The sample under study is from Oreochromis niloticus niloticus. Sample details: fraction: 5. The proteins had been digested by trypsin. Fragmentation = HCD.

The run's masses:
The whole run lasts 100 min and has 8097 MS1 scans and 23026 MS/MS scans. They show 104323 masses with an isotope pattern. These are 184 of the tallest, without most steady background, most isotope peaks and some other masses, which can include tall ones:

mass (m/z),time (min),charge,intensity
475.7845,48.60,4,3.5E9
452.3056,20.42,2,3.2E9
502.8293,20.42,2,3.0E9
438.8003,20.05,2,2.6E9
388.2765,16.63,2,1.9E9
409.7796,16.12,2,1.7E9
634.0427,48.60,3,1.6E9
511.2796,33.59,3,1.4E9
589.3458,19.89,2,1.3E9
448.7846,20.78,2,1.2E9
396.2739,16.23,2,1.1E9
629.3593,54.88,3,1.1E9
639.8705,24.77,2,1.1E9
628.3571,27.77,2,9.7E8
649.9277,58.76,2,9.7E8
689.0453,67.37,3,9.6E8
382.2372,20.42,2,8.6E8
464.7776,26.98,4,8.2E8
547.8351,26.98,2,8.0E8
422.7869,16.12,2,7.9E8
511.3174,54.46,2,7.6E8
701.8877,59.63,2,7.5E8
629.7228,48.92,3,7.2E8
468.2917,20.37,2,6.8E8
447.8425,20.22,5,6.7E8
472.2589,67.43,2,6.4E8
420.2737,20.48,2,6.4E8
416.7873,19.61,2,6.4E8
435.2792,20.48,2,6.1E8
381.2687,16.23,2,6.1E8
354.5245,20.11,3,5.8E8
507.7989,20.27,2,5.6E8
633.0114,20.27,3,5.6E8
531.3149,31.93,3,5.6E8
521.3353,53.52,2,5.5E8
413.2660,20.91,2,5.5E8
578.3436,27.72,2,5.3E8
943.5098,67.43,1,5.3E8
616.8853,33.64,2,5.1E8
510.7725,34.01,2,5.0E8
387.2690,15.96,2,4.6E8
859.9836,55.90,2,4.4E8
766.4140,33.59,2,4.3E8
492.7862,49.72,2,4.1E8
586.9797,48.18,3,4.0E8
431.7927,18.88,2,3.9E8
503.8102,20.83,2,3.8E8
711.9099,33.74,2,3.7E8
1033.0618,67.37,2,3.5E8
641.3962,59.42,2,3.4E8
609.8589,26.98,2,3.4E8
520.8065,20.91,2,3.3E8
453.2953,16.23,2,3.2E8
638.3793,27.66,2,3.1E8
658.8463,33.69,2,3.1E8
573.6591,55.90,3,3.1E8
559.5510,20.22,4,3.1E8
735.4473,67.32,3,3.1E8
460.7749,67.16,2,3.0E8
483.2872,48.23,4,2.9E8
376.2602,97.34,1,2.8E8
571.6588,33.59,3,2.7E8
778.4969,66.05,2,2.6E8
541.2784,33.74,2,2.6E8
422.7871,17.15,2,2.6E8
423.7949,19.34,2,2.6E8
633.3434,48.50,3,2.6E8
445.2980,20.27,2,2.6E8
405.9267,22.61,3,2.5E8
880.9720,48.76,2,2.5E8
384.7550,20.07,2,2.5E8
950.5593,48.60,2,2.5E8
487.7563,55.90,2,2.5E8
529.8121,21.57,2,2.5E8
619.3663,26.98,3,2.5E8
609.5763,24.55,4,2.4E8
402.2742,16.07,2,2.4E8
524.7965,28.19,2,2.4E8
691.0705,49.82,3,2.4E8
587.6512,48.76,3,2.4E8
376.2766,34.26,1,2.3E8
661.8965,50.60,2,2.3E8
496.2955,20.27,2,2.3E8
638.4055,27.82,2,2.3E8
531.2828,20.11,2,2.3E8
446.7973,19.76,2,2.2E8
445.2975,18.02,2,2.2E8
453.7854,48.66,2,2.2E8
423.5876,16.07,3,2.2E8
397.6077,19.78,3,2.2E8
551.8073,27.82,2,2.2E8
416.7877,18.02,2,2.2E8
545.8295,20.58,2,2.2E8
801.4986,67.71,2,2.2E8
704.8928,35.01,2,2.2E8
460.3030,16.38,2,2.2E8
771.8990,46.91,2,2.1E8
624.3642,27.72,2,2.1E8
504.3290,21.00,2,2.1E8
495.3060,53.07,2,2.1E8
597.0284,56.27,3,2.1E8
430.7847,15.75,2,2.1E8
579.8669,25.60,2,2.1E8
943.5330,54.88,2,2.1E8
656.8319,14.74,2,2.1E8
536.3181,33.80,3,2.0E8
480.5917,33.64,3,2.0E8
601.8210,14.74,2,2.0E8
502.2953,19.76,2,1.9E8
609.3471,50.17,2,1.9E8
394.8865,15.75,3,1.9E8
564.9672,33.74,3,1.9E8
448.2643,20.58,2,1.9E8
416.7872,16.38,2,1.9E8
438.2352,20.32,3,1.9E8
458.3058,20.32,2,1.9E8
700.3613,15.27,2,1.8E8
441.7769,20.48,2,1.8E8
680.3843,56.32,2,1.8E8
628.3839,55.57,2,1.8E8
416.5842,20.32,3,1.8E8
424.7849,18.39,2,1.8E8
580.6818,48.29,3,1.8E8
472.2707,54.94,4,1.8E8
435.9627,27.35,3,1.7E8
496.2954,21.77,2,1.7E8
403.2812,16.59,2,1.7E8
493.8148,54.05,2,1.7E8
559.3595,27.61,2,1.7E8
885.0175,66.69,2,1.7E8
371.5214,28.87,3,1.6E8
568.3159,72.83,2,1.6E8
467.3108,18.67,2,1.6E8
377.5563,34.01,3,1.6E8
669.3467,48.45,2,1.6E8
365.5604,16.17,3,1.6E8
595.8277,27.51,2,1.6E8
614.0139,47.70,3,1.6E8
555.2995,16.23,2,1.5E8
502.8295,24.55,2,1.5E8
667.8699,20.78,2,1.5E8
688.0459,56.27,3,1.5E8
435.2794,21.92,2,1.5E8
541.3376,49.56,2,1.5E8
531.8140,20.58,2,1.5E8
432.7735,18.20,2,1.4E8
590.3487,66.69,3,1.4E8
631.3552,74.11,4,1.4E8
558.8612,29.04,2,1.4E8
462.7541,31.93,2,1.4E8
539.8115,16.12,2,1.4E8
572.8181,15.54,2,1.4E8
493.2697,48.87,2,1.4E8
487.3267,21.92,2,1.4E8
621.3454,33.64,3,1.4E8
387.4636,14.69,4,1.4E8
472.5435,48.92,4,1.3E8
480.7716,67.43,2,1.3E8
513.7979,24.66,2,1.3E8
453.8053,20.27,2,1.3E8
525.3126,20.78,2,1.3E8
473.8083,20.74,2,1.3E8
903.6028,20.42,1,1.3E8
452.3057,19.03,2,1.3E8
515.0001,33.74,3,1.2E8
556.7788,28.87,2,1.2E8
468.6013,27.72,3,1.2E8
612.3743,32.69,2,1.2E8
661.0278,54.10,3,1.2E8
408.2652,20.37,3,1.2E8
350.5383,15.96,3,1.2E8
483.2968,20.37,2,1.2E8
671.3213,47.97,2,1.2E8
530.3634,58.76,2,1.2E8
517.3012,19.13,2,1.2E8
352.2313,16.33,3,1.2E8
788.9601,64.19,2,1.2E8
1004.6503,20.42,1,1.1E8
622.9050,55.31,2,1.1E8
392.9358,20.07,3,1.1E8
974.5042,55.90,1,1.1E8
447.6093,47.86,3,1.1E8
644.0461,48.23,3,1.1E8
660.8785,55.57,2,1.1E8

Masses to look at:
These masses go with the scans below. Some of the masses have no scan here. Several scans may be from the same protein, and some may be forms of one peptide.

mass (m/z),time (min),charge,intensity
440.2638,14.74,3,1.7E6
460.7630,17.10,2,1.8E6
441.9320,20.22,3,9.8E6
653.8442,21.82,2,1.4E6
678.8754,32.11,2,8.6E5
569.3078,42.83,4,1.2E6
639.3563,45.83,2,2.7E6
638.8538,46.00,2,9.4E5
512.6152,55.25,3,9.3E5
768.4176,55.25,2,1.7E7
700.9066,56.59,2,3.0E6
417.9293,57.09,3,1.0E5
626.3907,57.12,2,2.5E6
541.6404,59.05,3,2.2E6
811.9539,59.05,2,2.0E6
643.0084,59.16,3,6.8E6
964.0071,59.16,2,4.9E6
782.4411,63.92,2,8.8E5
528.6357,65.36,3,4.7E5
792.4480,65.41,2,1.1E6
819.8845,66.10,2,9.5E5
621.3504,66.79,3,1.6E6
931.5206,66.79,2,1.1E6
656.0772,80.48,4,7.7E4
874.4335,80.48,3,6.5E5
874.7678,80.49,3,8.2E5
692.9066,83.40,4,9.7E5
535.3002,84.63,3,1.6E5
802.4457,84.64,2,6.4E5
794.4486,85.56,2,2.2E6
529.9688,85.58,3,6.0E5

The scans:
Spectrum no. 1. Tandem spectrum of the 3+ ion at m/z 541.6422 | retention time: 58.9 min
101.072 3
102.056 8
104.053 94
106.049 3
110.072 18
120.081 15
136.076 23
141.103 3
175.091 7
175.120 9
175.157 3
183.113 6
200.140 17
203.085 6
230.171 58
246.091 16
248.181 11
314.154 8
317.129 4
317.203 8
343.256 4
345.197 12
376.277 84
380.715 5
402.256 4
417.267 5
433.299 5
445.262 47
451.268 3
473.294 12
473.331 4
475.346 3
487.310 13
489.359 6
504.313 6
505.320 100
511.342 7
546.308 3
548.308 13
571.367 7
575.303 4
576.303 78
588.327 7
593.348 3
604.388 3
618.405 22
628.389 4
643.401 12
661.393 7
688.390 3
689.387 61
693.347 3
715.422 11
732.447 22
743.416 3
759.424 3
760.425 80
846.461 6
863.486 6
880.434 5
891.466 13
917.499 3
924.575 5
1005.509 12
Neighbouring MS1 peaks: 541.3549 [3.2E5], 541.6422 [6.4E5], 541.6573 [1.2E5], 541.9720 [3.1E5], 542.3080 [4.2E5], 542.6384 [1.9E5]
Rank 1: (+229.16)-SQMLAMNIEK(+229.16)
Probability: 0.99
Peak annotations:
ion	m/z
y1	376.277
y2	505.320
y3	618.405
y4	732.447
y5	863.486
b1	317.203
b2	445.262
b3	576.303
b4	689.387
b5	760.425
b6	891.466
b7	1005.509
y2-H2O	487.310
y4-NH3	715.422
y5-NH3	846.461
y6-NH3	917.499
a2	417.267
a3	548.308
a4	661.393
int AM-CO	175.091
int AM	203.085
int MN	246.091
int AMN	317.129
imm Q	101.072
imm E	102.056
imm M	104.053
cleaved tag	230.171

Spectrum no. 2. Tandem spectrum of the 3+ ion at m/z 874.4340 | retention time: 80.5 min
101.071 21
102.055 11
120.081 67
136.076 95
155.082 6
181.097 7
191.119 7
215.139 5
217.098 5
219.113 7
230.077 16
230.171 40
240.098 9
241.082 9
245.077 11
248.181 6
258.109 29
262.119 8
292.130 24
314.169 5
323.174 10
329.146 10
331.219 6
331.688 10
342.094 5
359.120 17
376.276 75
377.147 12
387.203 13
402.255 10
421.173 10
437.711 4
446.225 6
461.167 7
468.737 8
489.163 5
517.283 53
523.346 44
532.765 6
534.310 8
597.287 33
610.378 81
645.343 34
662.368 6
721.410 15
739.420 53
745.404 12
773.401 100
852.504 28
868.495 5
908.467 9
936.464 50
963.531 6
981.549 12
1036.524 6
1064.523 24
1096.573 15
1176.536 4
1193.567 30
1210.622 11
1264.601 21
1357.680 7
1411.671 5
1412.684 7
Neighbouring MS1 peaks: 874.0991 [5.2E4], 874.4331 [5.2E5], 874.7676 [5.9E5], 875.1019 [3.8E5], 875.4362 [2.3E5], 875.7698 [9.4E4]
Rank 1: (+229.16)-TADQQYQEAFNDELESFK(+229.16)
Probability: 0.99
Peak annotations:
ion	m/z
y1	376.276
y2	523.346
y3	610.378
y4	739.420
y5	852.504
y6	981.549
y7	1096.573
y8	1210.622
y9	1357.680
b1	331.219
b2	402.255
b3	517.283
b4	645.343
b5	773.401
b6	936.464
b7	1064.523
b8	1193.567
b9	1264.601
b10	1411.671
y4-H2O	721.410
y6-H2O	963.531
b8-NH3	1176.536
a5	745.404
a6	908.467
a7	1036.524
int AF-CO	191.119
int AF	219.113
int ND	230.077
int QE-H2O	240.098
int DE	245.077
int QE	258.109
int FN	262.119
int QY	292.130
int QEA	329.146
int NDE	359.120
int FND	377.147
int YQE	421.173
imm Q	101.071
imm E	102.055
imm F	120.081
imm Y	136.076
cleaved tag	230.171
b10 M+1	1412.684

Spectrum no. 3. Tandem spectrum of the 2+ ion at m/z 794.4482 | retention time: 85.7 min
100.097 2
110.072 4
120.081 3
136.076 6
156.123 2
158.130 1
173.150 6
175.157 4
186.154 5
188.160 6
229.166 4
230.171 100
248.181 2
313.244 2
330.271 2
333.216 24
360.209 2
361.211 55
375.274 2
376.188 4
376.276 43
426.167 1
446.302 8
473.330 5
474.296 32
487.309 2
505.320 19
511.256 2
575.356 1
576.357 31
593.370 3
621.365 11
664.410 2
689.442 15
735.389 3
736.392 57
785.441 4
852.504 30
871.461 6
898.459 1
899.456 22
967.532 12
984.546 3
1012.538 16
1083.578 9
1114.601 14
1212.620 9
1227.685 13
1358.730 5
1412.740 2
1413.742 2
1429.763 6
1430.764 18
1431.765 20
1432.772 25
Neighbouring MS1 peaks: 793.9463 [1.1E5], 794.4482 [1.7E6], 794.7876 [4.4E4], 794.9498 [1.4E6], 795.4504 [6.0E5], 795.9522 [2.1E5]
Rank 1: (+229.16)-MLFDYLAEK(+229.16)
Probability: 0.99
Peak annotations:
ion	m/z
y1	376.276
y2	505.320
y3	576.357
y4	689.442
y5	852.504
y6	967.532
y7	1114.601
y8	1227.685
b1	361.211
b2	474.296
b3	621.365
b4	736.392
b5	899.456
b6	1012.538
b7	1083.578
b8	1212.620
y2-H2O	487.309
a1	333.216
a2	446.302
a3	593.370
a5	871.461
a6	984.546
prec-H2O²⁺	785.441
int LFD	376.188
int FDY	426.167
imm F	120.081
imm Y	136.076
cleaved tag	230.171

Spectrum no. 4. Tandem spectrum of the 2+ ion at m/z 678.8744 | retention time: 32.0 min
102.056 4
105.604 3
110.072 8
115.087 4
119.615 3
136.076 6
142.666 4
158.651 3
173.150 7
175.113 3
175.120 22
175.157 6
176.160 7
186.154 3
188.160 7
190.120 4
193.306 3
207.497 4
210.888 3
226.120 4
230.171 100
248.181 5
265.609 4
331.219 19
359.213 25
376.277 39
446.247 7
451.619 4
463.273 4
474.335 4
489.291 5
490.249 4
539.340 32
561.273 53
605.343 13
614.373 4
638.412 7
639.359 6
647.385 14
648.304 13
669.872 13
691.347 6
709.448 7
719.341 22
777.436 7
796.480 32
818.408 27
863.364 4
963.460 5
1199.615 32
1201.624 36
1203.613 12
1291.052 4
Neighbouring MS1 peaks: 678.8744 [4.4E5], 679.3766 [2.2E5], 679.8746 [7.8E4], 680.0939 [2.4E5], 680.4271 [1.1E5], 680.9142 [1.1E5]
Rank 1: (+229.16)-ESDSAVYK(+229.16)
Probability: 0.99
Peak annotations:
ion	m/z
y1	376.277
y2	539.340
y3	638.412
y4	709.448
y5	796.480
b1	359.213
b2	446.247
b3	561.273
b4	648.304
b5	719.341
b6	818.408
b7-H2O	963.460
a1	331.219
a5	691.347
prec-H2O²⁺	669.872
imm E	102.056
imm Y	136.076
cleaved tag	230.171

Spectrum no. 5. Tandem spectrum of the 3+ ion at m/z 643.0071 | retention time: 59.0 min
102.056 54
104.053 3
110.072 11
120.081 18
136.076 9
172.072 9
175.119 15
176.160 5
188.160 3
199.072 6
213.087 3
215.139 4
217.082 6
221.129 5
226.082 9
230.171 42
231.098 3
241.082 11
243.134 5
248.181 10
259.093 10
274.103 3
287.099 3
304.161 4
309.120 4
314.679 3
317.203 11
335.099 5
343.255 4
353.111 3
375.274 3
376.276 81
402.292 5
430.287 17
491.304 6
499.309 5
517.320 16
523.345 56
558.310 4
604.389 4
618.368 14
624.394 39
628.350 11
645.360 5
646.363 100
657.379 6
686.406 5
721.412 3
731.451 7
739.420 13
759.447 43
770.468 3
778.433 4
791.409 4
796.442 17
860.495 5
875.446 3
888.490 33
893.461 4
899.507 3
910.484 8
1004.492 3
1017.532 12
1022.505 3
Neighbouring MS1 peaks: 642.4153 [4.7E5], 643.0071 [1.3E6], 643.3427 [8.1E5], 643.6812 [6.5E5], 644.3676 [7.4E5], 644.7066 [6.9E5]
Rank 1: (+229.16)-SISEIEENGDTFK(+229.16)
Probability: 0.99
Peak annotations:
ion	m/z
y1	376.276
y2	523.345
y3	624.394
y4	739.420
y5	796.442
y6	910.484
b1	317.203
b2	430.287
b3	517.320
b4	646.363
b5	759.447
b6	888.490
b7	1017.532
y4-H2O	721.412
y5-H2O	778.433
y6-NH3	893.461
y7-NH3	1022.505
b3-H2O	499.309
b4-H2O	628.350
a2	402.292
a4	618.368
a5	731.451
a6	860.495
int NG	172.072
int SE-H2O	199.072
int EI-CO	215.139
int SE	217.082
int EE-CO	231.098
int EE-H2O	241.082
int EI	243.134
int EE	259.093
int GDT	274.103
int NGD	287.099
imm E	102.056
imm F	120.081
cleaved tag	230.171

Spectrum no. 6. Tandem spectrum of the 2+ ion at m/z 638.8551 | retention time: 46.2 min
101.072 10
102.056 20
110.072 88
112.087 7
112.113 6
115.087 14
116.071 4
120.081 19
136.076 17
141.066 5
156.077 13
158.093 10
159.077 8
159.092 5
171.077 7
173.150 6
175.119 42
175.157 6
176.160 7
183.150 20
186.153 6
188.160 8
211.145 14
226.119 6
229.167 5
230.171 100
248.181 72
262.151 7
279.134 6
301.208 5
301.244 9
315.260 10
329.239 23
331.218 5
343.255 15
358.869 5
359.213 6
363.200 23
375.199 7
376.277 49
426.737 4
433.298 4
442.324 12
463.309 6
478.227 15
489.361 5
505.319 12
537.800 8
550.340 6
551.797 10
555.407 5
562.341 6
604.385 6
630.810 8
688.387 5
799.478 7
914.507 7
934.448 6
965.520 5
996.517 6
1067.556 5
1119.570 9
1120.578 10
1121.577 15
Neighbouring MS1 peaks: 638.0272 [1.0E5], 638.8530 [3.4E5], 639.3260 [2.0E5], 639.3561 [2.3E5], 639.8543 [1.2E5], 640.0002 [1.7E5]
Rank 1: (+229.16)-LVLEDDSTR
Probability: 0.99
Peak annotations:
ion	m/z
y1	175.119
y3	363.200
y4	478.227
y8	934.448
b1	343.255
b2	442.324
b3	555.407
b5	799.478
b6	914.507
y1-NH3	158.093
a1	315.260
imm E	102.056
imm R-NH3	112.087
cleaved tag	230.171

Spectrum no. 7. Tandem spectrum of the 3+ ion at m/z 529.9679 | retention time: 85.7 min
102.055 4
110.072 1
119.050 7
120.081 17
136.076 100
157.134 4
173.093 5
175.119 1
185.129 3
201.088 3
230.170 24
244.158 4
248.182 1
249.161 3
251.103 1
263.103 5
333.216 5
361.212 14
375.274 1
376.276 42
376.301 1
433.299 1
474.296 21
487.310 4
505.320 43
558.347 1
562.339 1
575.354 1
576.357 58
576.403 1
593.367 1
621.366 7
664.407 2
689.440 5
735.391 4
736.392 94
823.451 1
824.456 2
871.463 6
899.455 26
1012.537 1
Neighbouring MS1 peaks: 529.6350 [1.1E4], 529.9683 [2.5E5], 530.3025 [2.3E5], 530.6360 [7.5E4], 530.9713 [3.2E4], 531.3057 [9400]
Same neutral mass as scan 3, in a different charge state and at about the same time. Recurring here: scan 3's b3, b4, b5, b6, y1, y2, y3 and y4.
Rank 1: (+229.16)-MLFDYLAEK(+229.16)
Probability: 0.99
Peak annotations:
ion	m/z
y1	376.276
y2	505.320
y3	576.357
y4	689.440
b1	361.212
b2	474.296
b3	621.366
b4	736.392
b5	899.455
b6	1012.537
y2-H2O	487.310
y2-H2O²⁺	244.158
y3-H2O	558.347
a1	333.216
a3	593.367
a5	871.463
int LA-CO	157.134
int AE-CO	173.093
int LA	185.129
int AE	201.088
int FD	263.103
imm E	102.055
imm F	120.081
imm Y	136.076
cleaved tag	230.170

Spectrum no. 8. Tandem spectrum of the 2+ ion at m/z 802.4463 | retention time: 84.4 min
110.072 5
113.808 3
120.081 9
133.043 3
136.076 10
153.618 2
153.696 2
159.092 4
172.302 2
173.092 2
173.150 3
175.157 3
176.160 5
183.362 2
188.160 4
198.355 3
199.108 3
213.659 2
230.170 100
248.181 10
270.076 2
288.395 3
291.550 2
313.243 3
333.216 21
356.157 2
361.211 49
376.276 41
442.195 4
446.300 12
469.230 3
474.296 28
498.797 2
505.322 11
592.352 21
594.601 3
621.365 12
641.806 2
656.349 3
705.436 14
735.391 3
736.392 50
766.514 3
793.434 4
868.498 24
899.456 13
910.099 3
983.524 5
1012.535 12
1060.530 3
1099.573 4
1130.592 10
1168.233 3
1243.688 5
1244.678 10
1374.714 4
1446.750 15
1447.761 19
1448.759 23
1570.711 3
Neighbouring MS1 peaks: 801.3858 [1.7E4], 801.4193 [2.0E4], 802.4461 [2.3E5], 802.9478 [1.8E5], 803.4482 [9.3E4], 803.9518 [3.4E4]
Rank 1: (+229.16)-MLFDYLSEK(+229.16)
Probability: 0.99
Peak annotations:
ion	m/z
y1	376.276
y2	505.322
y3	592.352
y4	705.436
y5	868.498
y6	983.524
y7	1130.592
y8	1243.688
b1	361.211
b2	474.296
b3	621.365
b4	736.392
b5	899.456
b6	1012.535
b7	1099.573
a1	333.216
a2	446.300
prec-H2O²⁺	793.434
imm F	120.081
imm Y	136.076
cleaved tag	230.170

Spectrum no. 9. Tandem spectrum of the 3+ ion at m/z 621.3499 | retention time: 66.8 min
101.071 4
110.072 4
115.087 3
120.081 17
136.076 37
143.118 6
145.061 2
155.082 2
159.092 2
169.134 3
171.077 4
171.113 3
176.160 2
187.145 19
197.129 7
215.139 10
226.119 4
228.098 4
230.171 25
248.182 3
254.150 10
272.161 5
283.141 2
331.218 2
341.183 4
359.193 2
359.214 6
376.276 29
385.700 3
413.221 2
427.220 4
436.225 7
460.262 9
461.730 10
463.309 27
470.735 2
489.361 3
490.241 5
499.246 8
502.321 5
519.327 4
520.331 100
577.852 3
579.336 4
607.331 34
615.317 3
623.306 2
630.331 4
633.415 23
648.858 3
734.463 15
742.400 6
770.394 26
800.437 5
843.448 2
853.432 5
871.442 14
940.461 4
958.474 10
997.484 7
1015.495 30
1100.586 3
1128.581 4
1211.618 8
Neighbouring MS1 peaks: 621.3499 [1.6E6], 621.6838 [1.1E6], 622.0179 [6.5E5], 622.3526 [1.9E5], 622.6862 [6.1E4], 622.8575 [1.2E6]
Rank 1: (+229.16)-ETFYTSGLTLGSK(+229.16)
Probability: 0.99
Peak annotations:
ion	m/z
y1	376.276
y2	463.309
y3	520.331
y4	633.415
y5	734.463
b1	359.214
b2	460.262
b3	607.331
b4	770.394
b5	871.442
b6	958.474
b7	1015.495
b8	1128.581
y3-H2O	502.321
b5-H2O	853.432
b6-H2O	940.461
b7-H2O	997.484
b9-H2O	1211.618
a1	331.218
a3	579.336
a4	742.400
a5	843.448
a8	1100.586
int GL-CO	143.118
int SG	145.061
int GL	171.113
int LT-CO	187.145
int LT-H2O	197.129
int LT	215.139
int GLT-H2O	254.150
int GLT	272.161
int TSGL	359.193
imm F	120.081
imm Y	136.076
cleaved tag	230.171

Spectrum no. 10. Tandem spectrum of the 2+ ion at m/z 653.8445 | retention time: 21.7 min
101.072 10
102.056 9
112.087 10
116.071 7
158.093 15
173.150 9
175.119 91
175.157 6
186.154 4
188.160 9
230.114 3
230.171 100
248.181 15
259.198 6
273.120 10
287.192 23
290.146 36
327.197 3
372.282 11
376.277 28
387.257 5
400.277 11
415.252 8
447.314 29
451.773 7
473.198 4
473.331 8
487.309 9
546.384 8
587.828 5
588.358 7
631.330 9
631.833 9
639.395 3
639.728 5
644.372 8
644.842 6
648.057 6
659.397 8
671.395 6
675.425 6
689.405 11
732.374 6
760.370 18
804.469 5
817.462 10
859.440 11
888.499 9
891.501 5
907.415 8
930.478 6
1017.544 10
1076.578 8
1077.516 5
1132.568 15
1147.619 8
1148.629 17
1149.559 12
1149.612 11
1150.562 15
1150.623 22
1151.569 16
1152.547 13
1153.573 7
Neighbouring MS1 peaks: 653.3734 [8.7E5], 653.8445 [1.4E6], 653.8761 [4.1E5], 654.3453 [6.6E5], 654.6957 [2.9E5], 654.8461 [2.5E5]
Rank 1: (+229.16)-GLSTTQAEDR
Probability: 0.99
Peak annotations:
ion	m/z
y1	175.119
y2	290.146
y8	907.415
b1	287.192
b2	400.277
b3	487.309
b4	588.358
b5	689.405
b6	817.462
b7	888.499
b8	1017.544
b9	1132.568
y1-NH3	158.093
y2-NH3	273.120
y4-NH3	473.198
b5-H2O	671.395
a1	259.198
a2	372.282
prec-H2O²⁺	644.842
imm Q	101.072
imm E	102.056
imm R-NH3	112.087
cleaved tag	230.171
Another precursor seems to contribute: (+229.16)-GQSEEVAK(+229.16) [z=2] - y1 376.277, b2 415.252, y2 447.314, y3 546.384, b4 631.330, y4 675.425, b5 760.370, y5 804.469, b6 859.440, y6 891.501, b7 930.478

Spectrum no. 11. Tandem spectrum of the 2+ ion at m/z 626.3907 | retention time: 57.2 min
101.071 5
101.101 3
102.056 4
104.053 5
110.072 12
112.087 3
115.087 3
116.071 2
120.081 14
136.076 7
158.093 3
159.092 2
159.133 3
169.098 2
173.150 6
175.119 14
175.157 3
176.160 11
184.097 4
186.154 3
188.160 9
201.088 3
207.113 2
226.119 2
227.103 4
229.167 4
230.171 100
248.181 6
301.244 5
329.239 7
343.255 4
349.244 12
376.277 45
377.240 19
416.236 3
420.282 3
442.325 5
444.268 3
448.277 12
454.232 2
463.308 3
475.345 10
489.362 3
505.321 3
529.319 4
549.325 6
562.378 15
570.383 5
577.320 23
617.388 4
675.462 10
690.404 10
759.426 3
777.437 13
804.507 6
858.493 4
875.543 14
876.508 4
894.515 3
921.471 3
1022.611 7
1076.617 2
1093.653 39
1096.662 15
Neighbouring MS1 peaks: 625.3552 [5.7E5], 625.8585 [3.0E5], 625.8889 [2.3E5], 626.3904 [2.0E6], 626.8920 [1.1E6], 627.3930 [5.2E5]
Rank 1: (+229.16)-FAELSVK(+229.16)
Probability: 0.99
Peak annotations:
ion	m/z
y1	376.277
y2	475.345
y3	562.378
y4	675.462
y5	804.507
y6	875.543
b1	377.240
b2	448.277
b3	577.320
b4	690.404
b5	777.437
b6	876.508
b5-H2O	759.426
b6-H2O	858.493
a1	349.244
a2	420.282
a3	549.325
prec-H2O²⁺	617.388
imm E	102.056
imm F	120.081
cleaved tag	230.171

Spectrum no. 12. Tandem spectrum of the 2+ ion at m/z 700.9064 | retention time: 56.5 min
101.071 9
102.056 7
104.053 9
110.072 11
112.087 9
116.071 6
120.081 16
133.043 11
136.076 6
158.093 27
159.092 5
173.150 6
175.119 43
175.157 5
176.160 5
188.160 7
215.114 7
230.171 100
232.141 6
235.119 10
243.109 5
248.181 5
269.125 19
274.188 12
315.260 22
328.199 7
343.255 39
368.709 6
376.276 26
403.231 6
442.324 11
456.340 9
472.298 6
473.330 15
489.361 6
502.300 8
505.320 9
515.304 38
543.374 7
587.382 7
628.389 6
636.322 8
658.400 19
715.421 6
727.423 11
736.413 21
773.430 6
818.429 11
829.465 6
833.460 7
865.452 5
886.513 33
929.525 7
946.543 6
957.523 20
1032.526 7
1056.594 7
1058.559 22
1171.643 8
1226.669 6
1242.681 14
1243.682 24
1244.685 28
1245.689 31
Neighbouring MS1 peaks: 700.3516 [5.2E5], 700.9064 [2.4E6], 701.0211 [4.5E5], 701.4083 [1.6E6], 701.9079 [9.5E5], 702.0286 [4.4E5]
Rank 1: (+229.16)-LGDLSGGQVLGR
Probability: 0.99
Peak annotations:
ion	m/z
y1	175.119
y2	232.141
y8	773.430
y9	886.513
y11	1058.559
b1	343.255
b3	515.304
b4	628.389
b5	715.421
b7	829.465
b8	957.523
b9	1056.594
y1-NH3	158.093
y2-NH3	215.114
y3-NH3	328.199
a1	315.260
a8	929.525
int GGQ	243.109
imm Q	101.071
imm R-NH3	112.087
cleaved tag	230.171

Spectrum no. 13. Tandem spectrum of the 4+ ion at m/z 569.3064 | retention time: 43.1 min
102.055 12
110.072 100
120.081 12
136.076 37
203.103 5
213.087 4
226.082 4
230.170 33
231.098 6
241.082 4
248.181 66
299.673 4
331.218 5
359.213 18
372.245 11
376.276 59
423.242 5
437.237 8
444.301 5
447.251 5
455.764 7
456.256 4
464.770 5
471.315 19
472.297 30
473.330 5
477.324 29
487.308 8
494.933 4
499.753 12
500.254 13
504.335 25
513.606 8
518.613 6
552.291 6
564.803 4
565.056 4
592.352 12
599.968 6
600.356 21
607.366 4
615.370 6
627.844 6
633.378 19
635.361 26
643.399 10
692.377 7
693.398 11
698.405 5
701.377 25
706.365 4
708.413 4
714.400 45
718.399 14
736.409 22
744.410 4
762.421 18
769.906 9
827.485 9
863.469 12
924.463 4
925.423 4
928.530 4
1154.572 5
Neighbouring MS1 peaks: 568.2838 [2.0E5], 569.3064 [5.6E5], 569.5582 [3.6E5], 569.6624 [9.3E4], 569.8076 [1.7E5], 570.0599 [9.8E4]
Rank 1: none found

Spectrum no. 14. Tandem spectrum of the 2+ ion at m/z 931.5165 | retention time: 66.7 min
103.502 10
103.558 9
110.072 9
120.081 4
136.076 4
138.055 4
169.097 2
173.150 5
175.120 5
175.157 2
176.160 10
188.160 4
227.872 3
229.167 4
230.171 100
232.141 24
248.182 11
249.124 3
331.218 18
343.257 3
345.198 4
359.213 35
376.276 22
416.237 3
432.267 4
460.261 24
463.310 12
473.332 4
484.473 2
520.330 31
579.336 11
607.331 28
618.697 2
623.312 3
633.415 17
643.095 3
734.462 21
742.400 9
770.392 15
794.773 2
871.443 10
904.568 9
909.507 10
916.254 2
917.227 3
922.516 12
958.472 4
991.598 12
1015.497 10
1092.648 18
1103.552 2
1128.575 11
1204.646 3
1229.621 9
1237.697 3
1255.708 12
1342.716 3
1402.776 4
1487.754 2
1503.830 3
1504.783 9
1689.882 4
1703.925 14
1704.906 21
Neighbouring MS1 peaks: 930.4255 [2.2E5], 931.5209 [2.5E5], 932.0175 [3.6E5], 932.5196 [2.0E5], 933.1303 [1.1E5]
Same neutral mass as scan 9, at another charge and at about the same time. Recurring here: that scan's b6, b7, b8, y1, y2, y3, y4 and y5.
Rank 1: (+229.16)-ETFYTSGLTLGSK(+229.16)
Probability: 0.90
Peak annotations:
ion	m/z
y1	376.276
y2	463.310
y3	520.330
y4	633.415
y5	734.462
y7	904.568
y8	991.598
y9	1092.648
y10	1255.708
y11	1402.776
y12	1503.830
b1	359.213
b2	460.261
b3	607.331
b4	770.392
b5	871.443
b6	958.472
b7	1015.497
b8	1128.575
b9	1229.621
b10	1342.716
y10-H2O	1237.697
a1	331.218
a2	432.267
a3	579.336
a4	742.400
prec-H2O²⁺	922.516
int TF	249.124
imm F	120.081
imm Y	136.076
cleaved tag	230.171

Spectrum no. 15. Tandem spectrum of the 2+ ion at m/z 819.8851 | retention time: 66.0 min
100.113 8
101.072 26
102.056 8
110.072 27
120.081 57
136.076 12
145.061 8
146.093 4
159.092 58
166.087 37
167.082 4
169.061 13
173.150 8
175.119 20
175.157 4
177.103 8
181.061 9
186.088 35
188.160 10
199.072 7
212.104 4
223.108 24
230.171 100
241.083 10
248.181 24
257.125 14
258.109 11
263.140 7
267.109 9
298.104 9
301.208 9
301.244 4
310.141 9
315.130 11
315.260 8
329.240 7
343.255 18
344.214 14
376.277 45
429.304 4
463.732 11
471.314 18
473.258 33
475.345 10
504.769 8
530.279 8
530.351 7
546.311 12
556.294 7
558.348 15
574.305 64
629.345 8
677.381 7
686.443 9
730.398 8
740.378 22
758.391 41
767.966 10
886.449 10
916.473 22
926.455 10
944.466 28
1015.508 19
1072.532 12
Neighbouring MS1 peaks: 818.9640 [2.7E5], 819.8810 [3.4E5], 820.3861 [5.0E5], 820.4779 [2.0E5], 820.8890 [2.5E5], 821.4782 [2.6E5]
Rank 1: (+229.16)-NETPSWAGQESGF
Probability: 0.99
Peak annotations:
ion	m/z
y1	166.087
y2	223.108
y3	310.141
b1	344.214
b2	473.258
b3	574.305
b5	758.391
b6	944.466
b7	1015.508
b8	1072.532
b3-H2O	556.294
b5-H2O	740.378
b6-H2O	926.455
a3	546.311
a5	730.398
a6	916.473
int SG	145.061
int GQ	186.088
int AGQ	257.125
int QE	258.109
int GQE	315.130
imm Q	101.072
imm E	102.056
imm F	120.081
imm W	159.092
cleaved tag	230.171

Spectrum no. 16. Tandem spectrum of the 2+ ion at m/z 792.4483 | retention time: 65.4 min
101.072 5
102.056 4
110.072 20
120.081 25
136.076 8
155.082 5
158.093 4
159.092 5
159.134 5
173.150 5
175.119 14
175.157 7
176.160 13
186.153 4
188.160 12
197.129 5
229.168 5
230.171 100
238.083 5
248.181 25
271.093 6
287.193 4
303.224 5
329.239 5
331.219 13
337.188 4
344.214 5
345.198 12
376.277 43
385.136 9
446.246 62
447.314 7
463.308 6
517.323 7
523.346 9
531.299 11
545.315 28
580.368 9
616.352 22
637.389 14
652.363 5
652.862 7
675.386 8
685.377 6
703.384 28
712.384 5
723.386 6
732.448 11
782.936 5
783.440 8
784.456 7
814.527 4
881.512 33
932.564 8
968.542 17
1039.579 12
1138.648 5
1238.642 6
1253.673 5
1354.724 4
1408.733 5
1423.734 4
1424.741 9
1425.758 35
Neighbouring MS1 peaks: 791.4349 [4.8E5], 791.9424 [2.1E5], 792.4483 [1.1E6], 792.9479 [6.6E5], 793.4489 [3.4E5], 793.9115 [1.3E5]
Rank 1: (+229.16)-TDVASPFGGFK(+229.16)
Probability: 0.99
Peak annotations:
ion	m/z
y1	376.277
y2	523.346
y3	580.368
y4	637.389
y5	784.456
y6	881.512
y7	968.542
y8	1039.579
y9	1138.648
y10	1253.673
b1	331.219
b2	446.246
b3	545.315
b4	616.352
b5	703.384
b5-H2O	685.377
a1	303.224
a3	517.323
a5	675.386
prec-H2O²⁺	783.440
imm F	120.081
cleaved tag	230.171

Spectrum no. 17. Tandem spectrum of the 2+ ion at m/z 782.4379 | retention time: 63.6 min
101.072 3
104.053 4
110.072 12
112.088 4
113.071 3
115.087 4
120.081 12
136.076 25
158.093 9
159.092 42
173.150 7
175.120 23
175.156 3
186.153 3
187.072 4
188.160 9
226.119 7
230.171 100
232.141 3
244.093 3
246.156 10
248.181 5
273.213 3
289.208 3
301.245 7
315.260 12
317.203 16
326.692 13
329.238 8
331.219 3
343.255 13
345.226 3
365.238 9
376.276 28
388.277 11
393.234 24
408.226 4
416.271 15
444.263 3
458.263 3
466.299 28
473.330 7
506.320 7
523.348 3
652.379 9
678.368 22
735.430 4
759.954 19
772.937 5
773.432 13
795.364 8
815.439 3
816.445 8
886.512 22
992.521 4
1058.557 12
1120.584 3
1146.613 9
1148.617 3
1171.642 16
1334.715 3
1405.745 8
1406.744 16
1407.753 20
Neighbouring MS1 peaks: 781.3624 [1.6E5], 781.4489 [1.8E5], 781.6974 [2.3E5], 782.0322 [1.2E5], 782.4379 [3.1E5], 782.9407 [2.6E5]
Compared with scan 12, the neutral mass is about 163.06 Da heavier. Shared peaks include that scan's y1, y2, y8, y9 and y11. Shifted by that mass: scan 12's b1 to 506.320 (b2 here), b3 to 678.368 (b4 here), b7 to 992.521 (b8 here), b8 to 1120.584 (b9 here).
Rank 1: (+229.16)-YLGDLSGGQVLGR
Probability: 0.99
Peak annotations:
ion	m/z
y1	175.120
y2	232.141
y3	345.226
y8	773.432
y9	886.512
y11	1058.557
y12	1171.642
b1	393.234
b2	506.320
b4	678.368
b8	992.521
b9	1120.584
y1-NH3	158.093
a1	365.238
imm Q	101.072
imm R-NH3	112.088
imm Y	136.076
cleaved tag	230.171

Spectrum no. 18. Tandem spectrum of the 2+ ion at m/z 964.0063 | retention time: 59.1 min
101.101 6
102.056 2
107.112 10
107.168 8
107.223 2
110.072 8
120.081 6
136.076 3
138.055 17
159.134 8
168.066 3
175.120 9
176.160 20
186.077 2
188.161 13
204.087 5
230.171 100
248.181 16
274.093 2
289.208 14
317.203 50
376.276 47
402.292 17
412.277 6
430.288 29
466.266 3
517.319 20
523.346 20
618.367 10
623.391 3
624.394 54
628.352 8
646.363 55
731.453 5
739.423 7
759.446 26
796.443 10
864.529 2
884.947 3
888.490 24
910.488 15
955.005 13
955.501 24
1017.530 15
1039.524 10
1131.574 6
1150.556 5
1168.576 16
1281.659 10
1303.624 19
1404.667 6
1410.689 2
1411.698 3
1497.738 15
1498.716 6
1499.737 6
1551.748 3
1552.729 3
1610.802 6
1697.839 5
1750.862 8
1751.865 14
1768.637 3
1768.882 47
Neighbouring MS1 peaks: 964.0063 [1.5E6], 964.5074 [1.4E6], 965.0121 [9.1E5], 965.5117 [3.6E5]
The same neutral mass as scan 5, at another charge and at about the same time. Recurring here: scan 5's b6, b7, y1, y2, y3, y4, y5 and y6.
Rank 1: (+229.16)-SISEIEENGDTFK(+229.16)
Probability: 0.99
Peak annotations:
ion	m/z
y1	376.276
y2	523.346
y3	624.394
y4	739.423
y5	796.443
y6	910.488
y7	1039.524
y8	1168.576
y9	1281.659
y10	1410.689
y11	1497.738
y12	1610.802
b1	317.203
b2	430.288
b3	517.319
b4	646.363
b5	759.446
b6	888.490
b7	1017.530
b8	1131.574
b10	1303.624
b11	1404.667
b12	1551.748
y8-H2O	1150.556
b2-H2O	412.277
b4-H2O	628.352
a1	289.208
a2	402.292
a4	618.367
a5	731.453
prec-H2O²⁺	955.005
prec-NH3²⁺	955.501
imm E	102.056
imm F	120.081
cleaved tag	230.171
y10 M+1	1411.698

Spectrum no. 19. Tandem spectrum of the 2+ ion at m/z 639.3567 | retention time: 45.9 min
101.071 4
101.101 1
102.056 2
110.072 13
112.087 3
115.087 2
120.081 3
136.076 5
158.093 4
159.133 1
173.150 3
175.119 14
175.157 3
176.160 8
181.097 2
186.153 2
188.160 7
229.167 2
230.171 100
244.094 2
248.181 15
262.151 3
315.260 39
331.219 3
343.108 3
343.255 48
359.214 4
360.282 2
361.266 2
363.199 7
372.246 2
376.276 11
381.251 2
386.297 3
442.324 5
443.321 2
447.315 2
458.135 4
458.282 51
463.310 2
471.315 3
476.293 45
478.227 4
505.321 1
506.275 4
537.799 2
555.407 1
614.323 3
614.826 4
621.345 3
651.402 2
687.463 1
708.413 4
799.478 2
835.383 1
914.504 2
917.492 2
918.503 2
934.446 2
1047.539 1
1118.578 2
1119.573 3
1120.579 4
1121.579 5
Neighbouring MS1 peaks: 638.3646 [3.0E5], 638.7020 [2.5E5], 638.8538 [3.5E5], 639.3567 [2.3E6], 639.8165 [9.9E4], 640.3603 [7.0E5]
Rank 1: (+229.16)-LVLEDDSTR via the M+1 peak
Probability: 0.99
Peak annotations:
ion	m/z
y1	175.119
y3	363.199
y4	478.227
y7	835.383
y8	934.446
b1	343.255
b2	442.324
b3	555.407
b5	799.478
b6	914.504
y1-NH3	158.093
a1	315.260
imm E	102.056
imm R-NH3	112.087
cleaved tag	230.171

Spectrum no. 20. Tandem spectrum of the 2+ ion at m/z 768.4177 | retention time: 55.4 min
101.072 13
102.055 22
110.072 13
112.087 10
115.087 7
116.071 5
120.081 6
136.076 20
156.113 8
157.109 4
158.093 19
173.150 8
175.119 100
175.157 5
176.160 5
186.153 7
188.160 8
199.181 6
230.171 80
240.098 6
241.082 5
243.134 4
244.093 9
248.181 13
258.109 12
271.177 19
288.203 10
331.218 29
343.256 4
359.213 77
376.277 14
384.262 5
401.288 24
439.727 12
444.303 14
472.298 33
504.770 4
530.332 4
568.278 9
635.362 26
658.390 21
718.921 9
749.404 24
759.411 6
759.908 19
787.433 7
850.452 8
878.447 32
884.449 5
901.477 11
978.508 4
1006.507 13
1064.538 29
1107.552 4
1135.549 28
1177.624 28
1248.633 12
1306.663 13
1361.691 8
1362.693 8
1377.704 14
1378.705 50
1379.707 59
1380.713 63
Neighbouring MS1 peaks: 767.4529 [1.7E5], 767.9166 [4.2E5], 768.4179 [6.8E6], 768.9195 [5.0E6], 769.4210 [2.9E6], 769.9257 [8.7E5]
Rank 1: (+229.16)-EIYNEQELLR
Probability: 0.99
Peak annotations:
ion	m/z
y1	175.119
y2	288.203
y3	401.288
y4	530.332
y5	658.390
y6	787.433
y7	901.477
y8	1064.538
y9	1177.624
b1	359.213
b2	472.298
b3	635.362
b4	749.404
b5	878.447
b6	1006.507
b7	1135.549
b8	1248.633
y1-H2O	157.109
y1-NH3	158.093
y2-NH3	271.177
y3-NH3	384.262
y7-NH3	884.449
a1	331.218
a2	444.303
a5	850.452
a6	978.508
a7	1107.552
prec-H2O²⁺	759.411
prec-NH3²⁺	759.908
int EQ-H2O	240.098
int EL	243.134
int NE	244.093
int EQ	258.109
imm Q	101.072
imm E	102.055
imm R-NH3	112.087
imm Y	136.076
cleaved tag	230.171

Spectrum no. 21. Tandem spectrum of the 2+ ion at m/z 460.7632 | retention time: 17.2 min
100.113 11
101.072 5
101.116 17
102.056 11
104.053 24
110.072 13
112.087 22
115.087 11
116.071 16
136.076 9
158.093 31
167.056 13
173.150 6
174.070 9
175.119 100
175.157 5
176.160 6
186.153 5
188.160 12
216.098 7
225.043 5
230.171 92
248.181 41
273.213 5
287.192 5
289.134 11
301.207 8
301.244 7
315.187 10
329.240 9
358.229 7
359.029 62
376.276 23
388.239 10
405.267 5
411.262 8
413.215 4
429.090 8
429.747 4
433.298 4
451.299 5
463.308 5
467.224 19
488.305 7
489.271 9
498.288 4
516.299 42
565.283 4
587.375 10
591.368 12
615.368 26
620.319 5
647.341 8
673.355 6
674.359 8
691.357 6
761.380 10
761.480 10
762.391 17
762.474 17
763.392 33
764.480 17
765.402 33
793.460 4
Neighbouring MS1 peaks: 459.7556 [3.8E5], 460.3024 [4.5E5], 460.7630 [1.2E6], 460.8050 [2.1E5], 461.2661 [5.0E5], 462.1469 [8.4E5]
Rank 1: (+229.16)-AGASVMR
Probability: 0.65
Peak annotations:
ion	m/z
y1	175.119
y6	620.319
b1	301.207
b2	358.229
b4	516.299
b5	615.368
y1-NH3	158.093
y2-NH3	289.134
b4-H2O	498.288
a1	273.213
a4	488.305
a5	587.375
int GAS	216.098
imm M	104.053
imm R-NH3	112.087
cleaved tag	230.171

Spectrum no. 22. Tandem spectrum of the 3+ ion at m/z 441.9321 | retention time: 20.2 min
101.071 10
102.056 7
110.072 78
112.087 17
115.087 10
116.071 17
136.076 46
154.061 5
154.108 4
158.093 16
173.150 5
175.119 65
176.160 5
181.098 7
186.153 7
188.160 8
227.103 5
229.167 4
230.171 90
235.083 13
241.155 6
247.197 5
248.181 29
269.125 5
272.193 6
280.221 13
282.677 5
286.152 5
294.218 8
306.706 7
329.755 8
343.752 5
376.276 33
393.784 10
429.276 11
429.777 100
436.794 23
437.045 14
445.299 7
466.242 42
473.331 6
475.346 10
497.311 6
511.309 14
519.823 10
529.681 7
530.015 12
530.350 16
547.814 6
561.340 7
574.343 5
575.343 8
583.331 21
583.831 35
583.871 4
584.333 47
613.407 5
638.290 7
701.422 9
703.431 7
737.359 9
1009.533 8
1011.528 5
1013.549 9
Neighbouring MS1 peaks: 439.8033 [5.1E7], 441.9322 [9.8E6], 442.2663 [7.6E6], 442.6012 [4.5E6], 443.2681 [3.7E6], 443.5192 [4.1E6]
Rank 1: (+229.16)-K(+229.16)VGDYQR
Probability: 0.98
Peak annotations:
ion	m/z
y1	175.119
y3	466.242
y5	638.290
y6	737.359
b1²⁺	294.218
b2²⁺	343.752
b4²⁺	429.777
b5²⁺	511.309
b6²⁺	575.343
y1-NH3	158.093
y2-NH3	286.152
imm Q	101.071
imm R-NH3	112.087
imm Y	136.076
cleaved tag	230.171

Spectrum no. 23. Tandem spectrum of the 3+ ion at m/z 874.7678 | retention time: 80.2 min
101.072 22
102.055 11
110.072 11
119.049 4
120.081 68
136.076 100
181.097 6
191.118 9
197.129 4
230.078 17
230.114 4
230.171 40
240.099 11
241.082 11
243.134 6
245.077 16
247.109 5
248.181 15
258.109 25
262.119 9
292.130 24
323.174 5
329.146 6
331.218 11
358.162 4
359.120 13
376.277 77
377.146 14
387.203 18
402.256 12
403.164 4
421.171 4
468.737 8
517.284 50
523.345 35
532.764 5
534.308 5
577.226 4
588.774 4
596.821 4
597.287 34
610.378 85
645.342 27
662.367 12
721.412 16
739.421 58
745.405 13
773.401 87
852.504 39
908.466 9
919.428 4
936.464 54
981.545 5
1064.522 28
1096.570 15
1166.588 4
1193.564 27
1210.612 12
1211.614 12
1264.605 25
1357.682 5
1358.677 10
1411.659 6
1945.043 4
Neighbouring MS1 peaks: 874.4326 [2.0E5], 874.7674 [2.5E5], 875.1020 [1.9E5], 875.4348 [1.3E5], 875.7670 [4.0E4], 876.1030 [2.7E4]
Rank 1: (+229.16)-TADQQYQEAFNDELESFK(+229.16) via the M+1 peak
Probability: 0.99
Peak annotations:
ion	m/z
y1	376.277
y2	523.345
y3	610.378
y4	739.421
y5	852.504
y6	981.545
y7	1096.570
y8	1210.612
y9	1357.682
b1	331.218
b2	402.256
b3	517.284
b4	645.342
b5	773.401
b6	936.464
b7	1064.522
b8	1193.564
b9	1264.605
b10	1411.659
y4-H2O	721.412
a5	745.405
a6	908.466
int ND	230.078
int QE-CO	230.114
int QE-H2O	240.099
int EL	243.134
int DE	245.077
int QE	258.109
int FN	262.119
int QY	292.130
int QEA	329.146
int DEL	358.162
int NDE	359.120
int FND	377.146
int YQE-H2O	403.164
int YQE	421.171
imm Q	101.072
imm E	102.055
imm F	120.081
imm Y	136.076
cleaved tag	230.171
y8 M+1	1211.614
y9 M+1	1358.677

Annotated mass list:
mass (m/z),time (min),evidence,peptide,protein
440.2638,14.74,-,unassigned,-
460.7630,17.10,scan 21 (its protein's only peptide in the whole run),(+229.16)-AGASVMR (uncertain),"hivep3a, if the peptide is right (rests on one peptide)"
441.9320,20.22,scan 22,(+229.16)-K(+229.16)VGDYQR,CDC37
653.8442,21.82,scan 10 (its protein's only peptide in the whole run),(+229.16)-GLSTTQAEDR,THG1L (rests on one peptide)
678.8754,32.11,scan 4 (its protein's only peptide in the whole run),(+229.16)-ESDSAVYK(+229.16),B-cell receptor CD22 (A0A669DD63) (rests on one peptide)
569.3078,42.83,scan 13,unassigned,-
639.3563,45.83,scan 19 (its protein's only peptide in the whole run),(+229.16)-LVLEDDSTR via the M+1 peak,RPP14 (rests on one peptide)
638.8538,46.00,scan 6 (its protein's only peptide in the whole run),(+229.16)-LVLEDDSTR,RPP14 (rests on one peptide)
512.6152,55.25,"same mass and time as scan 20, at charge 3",(+229.16)-EIYNEQELLR,eif3ea
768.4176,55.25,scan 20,(+229.16)-EIYNEQELLR,eif3ea
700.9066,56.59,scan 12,(+229.16)-LGDLSGGQVLGR,HMOX1
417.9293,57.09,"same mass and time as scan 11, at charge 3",(+229.16)-FAELSVK(+229.16),ALDH1L2
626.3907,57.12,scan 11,(+229.16)-FAELSVK(+229.16),ALDH1L2
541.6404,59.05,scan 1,(+229.16)-SQMLAMNIEK(+229.16),eif3ea
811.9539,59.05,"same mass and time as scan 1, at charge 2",(+229.16)-SQMLAMNIEK(+229.16),eif3ea
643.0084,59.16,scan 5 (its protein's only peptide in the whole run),(+229.16)-SISEIEENGDTFK(+229.16),FABP1 (rests on one peptide)
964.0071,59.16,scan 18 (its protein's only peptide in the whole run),(+229.16)-SISEIEENGDTFK(+229.16),FABP1 (rests on one peptide)
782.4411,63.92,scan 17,(+229.16)-YLGDLSGGQVLGR,HMOX1
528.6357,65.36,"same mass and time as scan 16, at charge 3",(+229.16)-TDVASPFGGFK(+229.16),ALDH1L2
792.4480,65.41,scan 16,(+229.16)-TDVASPFGGFK(+229.16),ALDH1L2
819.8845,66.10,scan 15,(+229.16)-NETPSWAGQESGF,eif3ea
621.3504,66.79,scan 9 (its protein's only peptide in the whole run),(+229.16)-ETFYTSGLTLGSK(+229.16),PFN2 (rests on one peptide)
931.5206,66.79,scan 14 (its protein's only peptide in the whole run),(+229.16)-ETFYTSGLTLGSK(+229.16),PFN2 (rests on one peptide)
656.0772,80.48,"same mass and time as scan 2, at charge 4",(+229.16)-TADQQYQEAFNDELESFK(+229.16),CDC37
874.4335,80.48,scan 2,(+229.16)-TADQQYQEAFNDELESFK(+229.16),CDC37
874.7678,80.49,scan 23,(+229.16)-TADQQYQEAFNDELESFK(+229.16) via the M+1 peak,CDC37
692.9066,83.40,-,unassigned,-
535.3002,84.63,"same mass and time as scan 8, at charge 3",(+229.16)-MLFDYLSEK(+229.16),a variant or close relative of eif3ea
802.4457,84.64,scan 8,(+229.16)-MLFDYLSEK(+229.16),a variant or close relative of eif3ea
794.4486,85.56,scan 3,(+229.16)-MLFDYLAEK(+229.16),eif3ea
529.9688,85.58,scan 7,(+229.16)-MLFDYLAEK(+229.16),eif3ea

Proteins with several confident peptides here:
- Scans 1, 3, 7, 8, 15 and 20: 5 peptides of Eukaryotic translation initiation factor 3 subunit E (eif3ea, A0A669EC15) or of its close relatives.
- Scans 2, 22 and 23: 2 peptides of Hsp90 co-chaperone Cdc37 (CDC37, I3IZC1). These scans cover residues 107-113 and 247-264 of its 381 residues.
- Scans 11 and 16: 2 peptides of 10-formyltetrahydrofolate dehydrogenase (ALDH1L2, A0A669BW49). These scans cover residues 633-639 and 890-900 of its 926 residues.
- Scans 12 and 17: 2 peptides of Heme oxygenase (HMOX1, I3KNT1). These scans cover residues 143-155 of its 281 residues.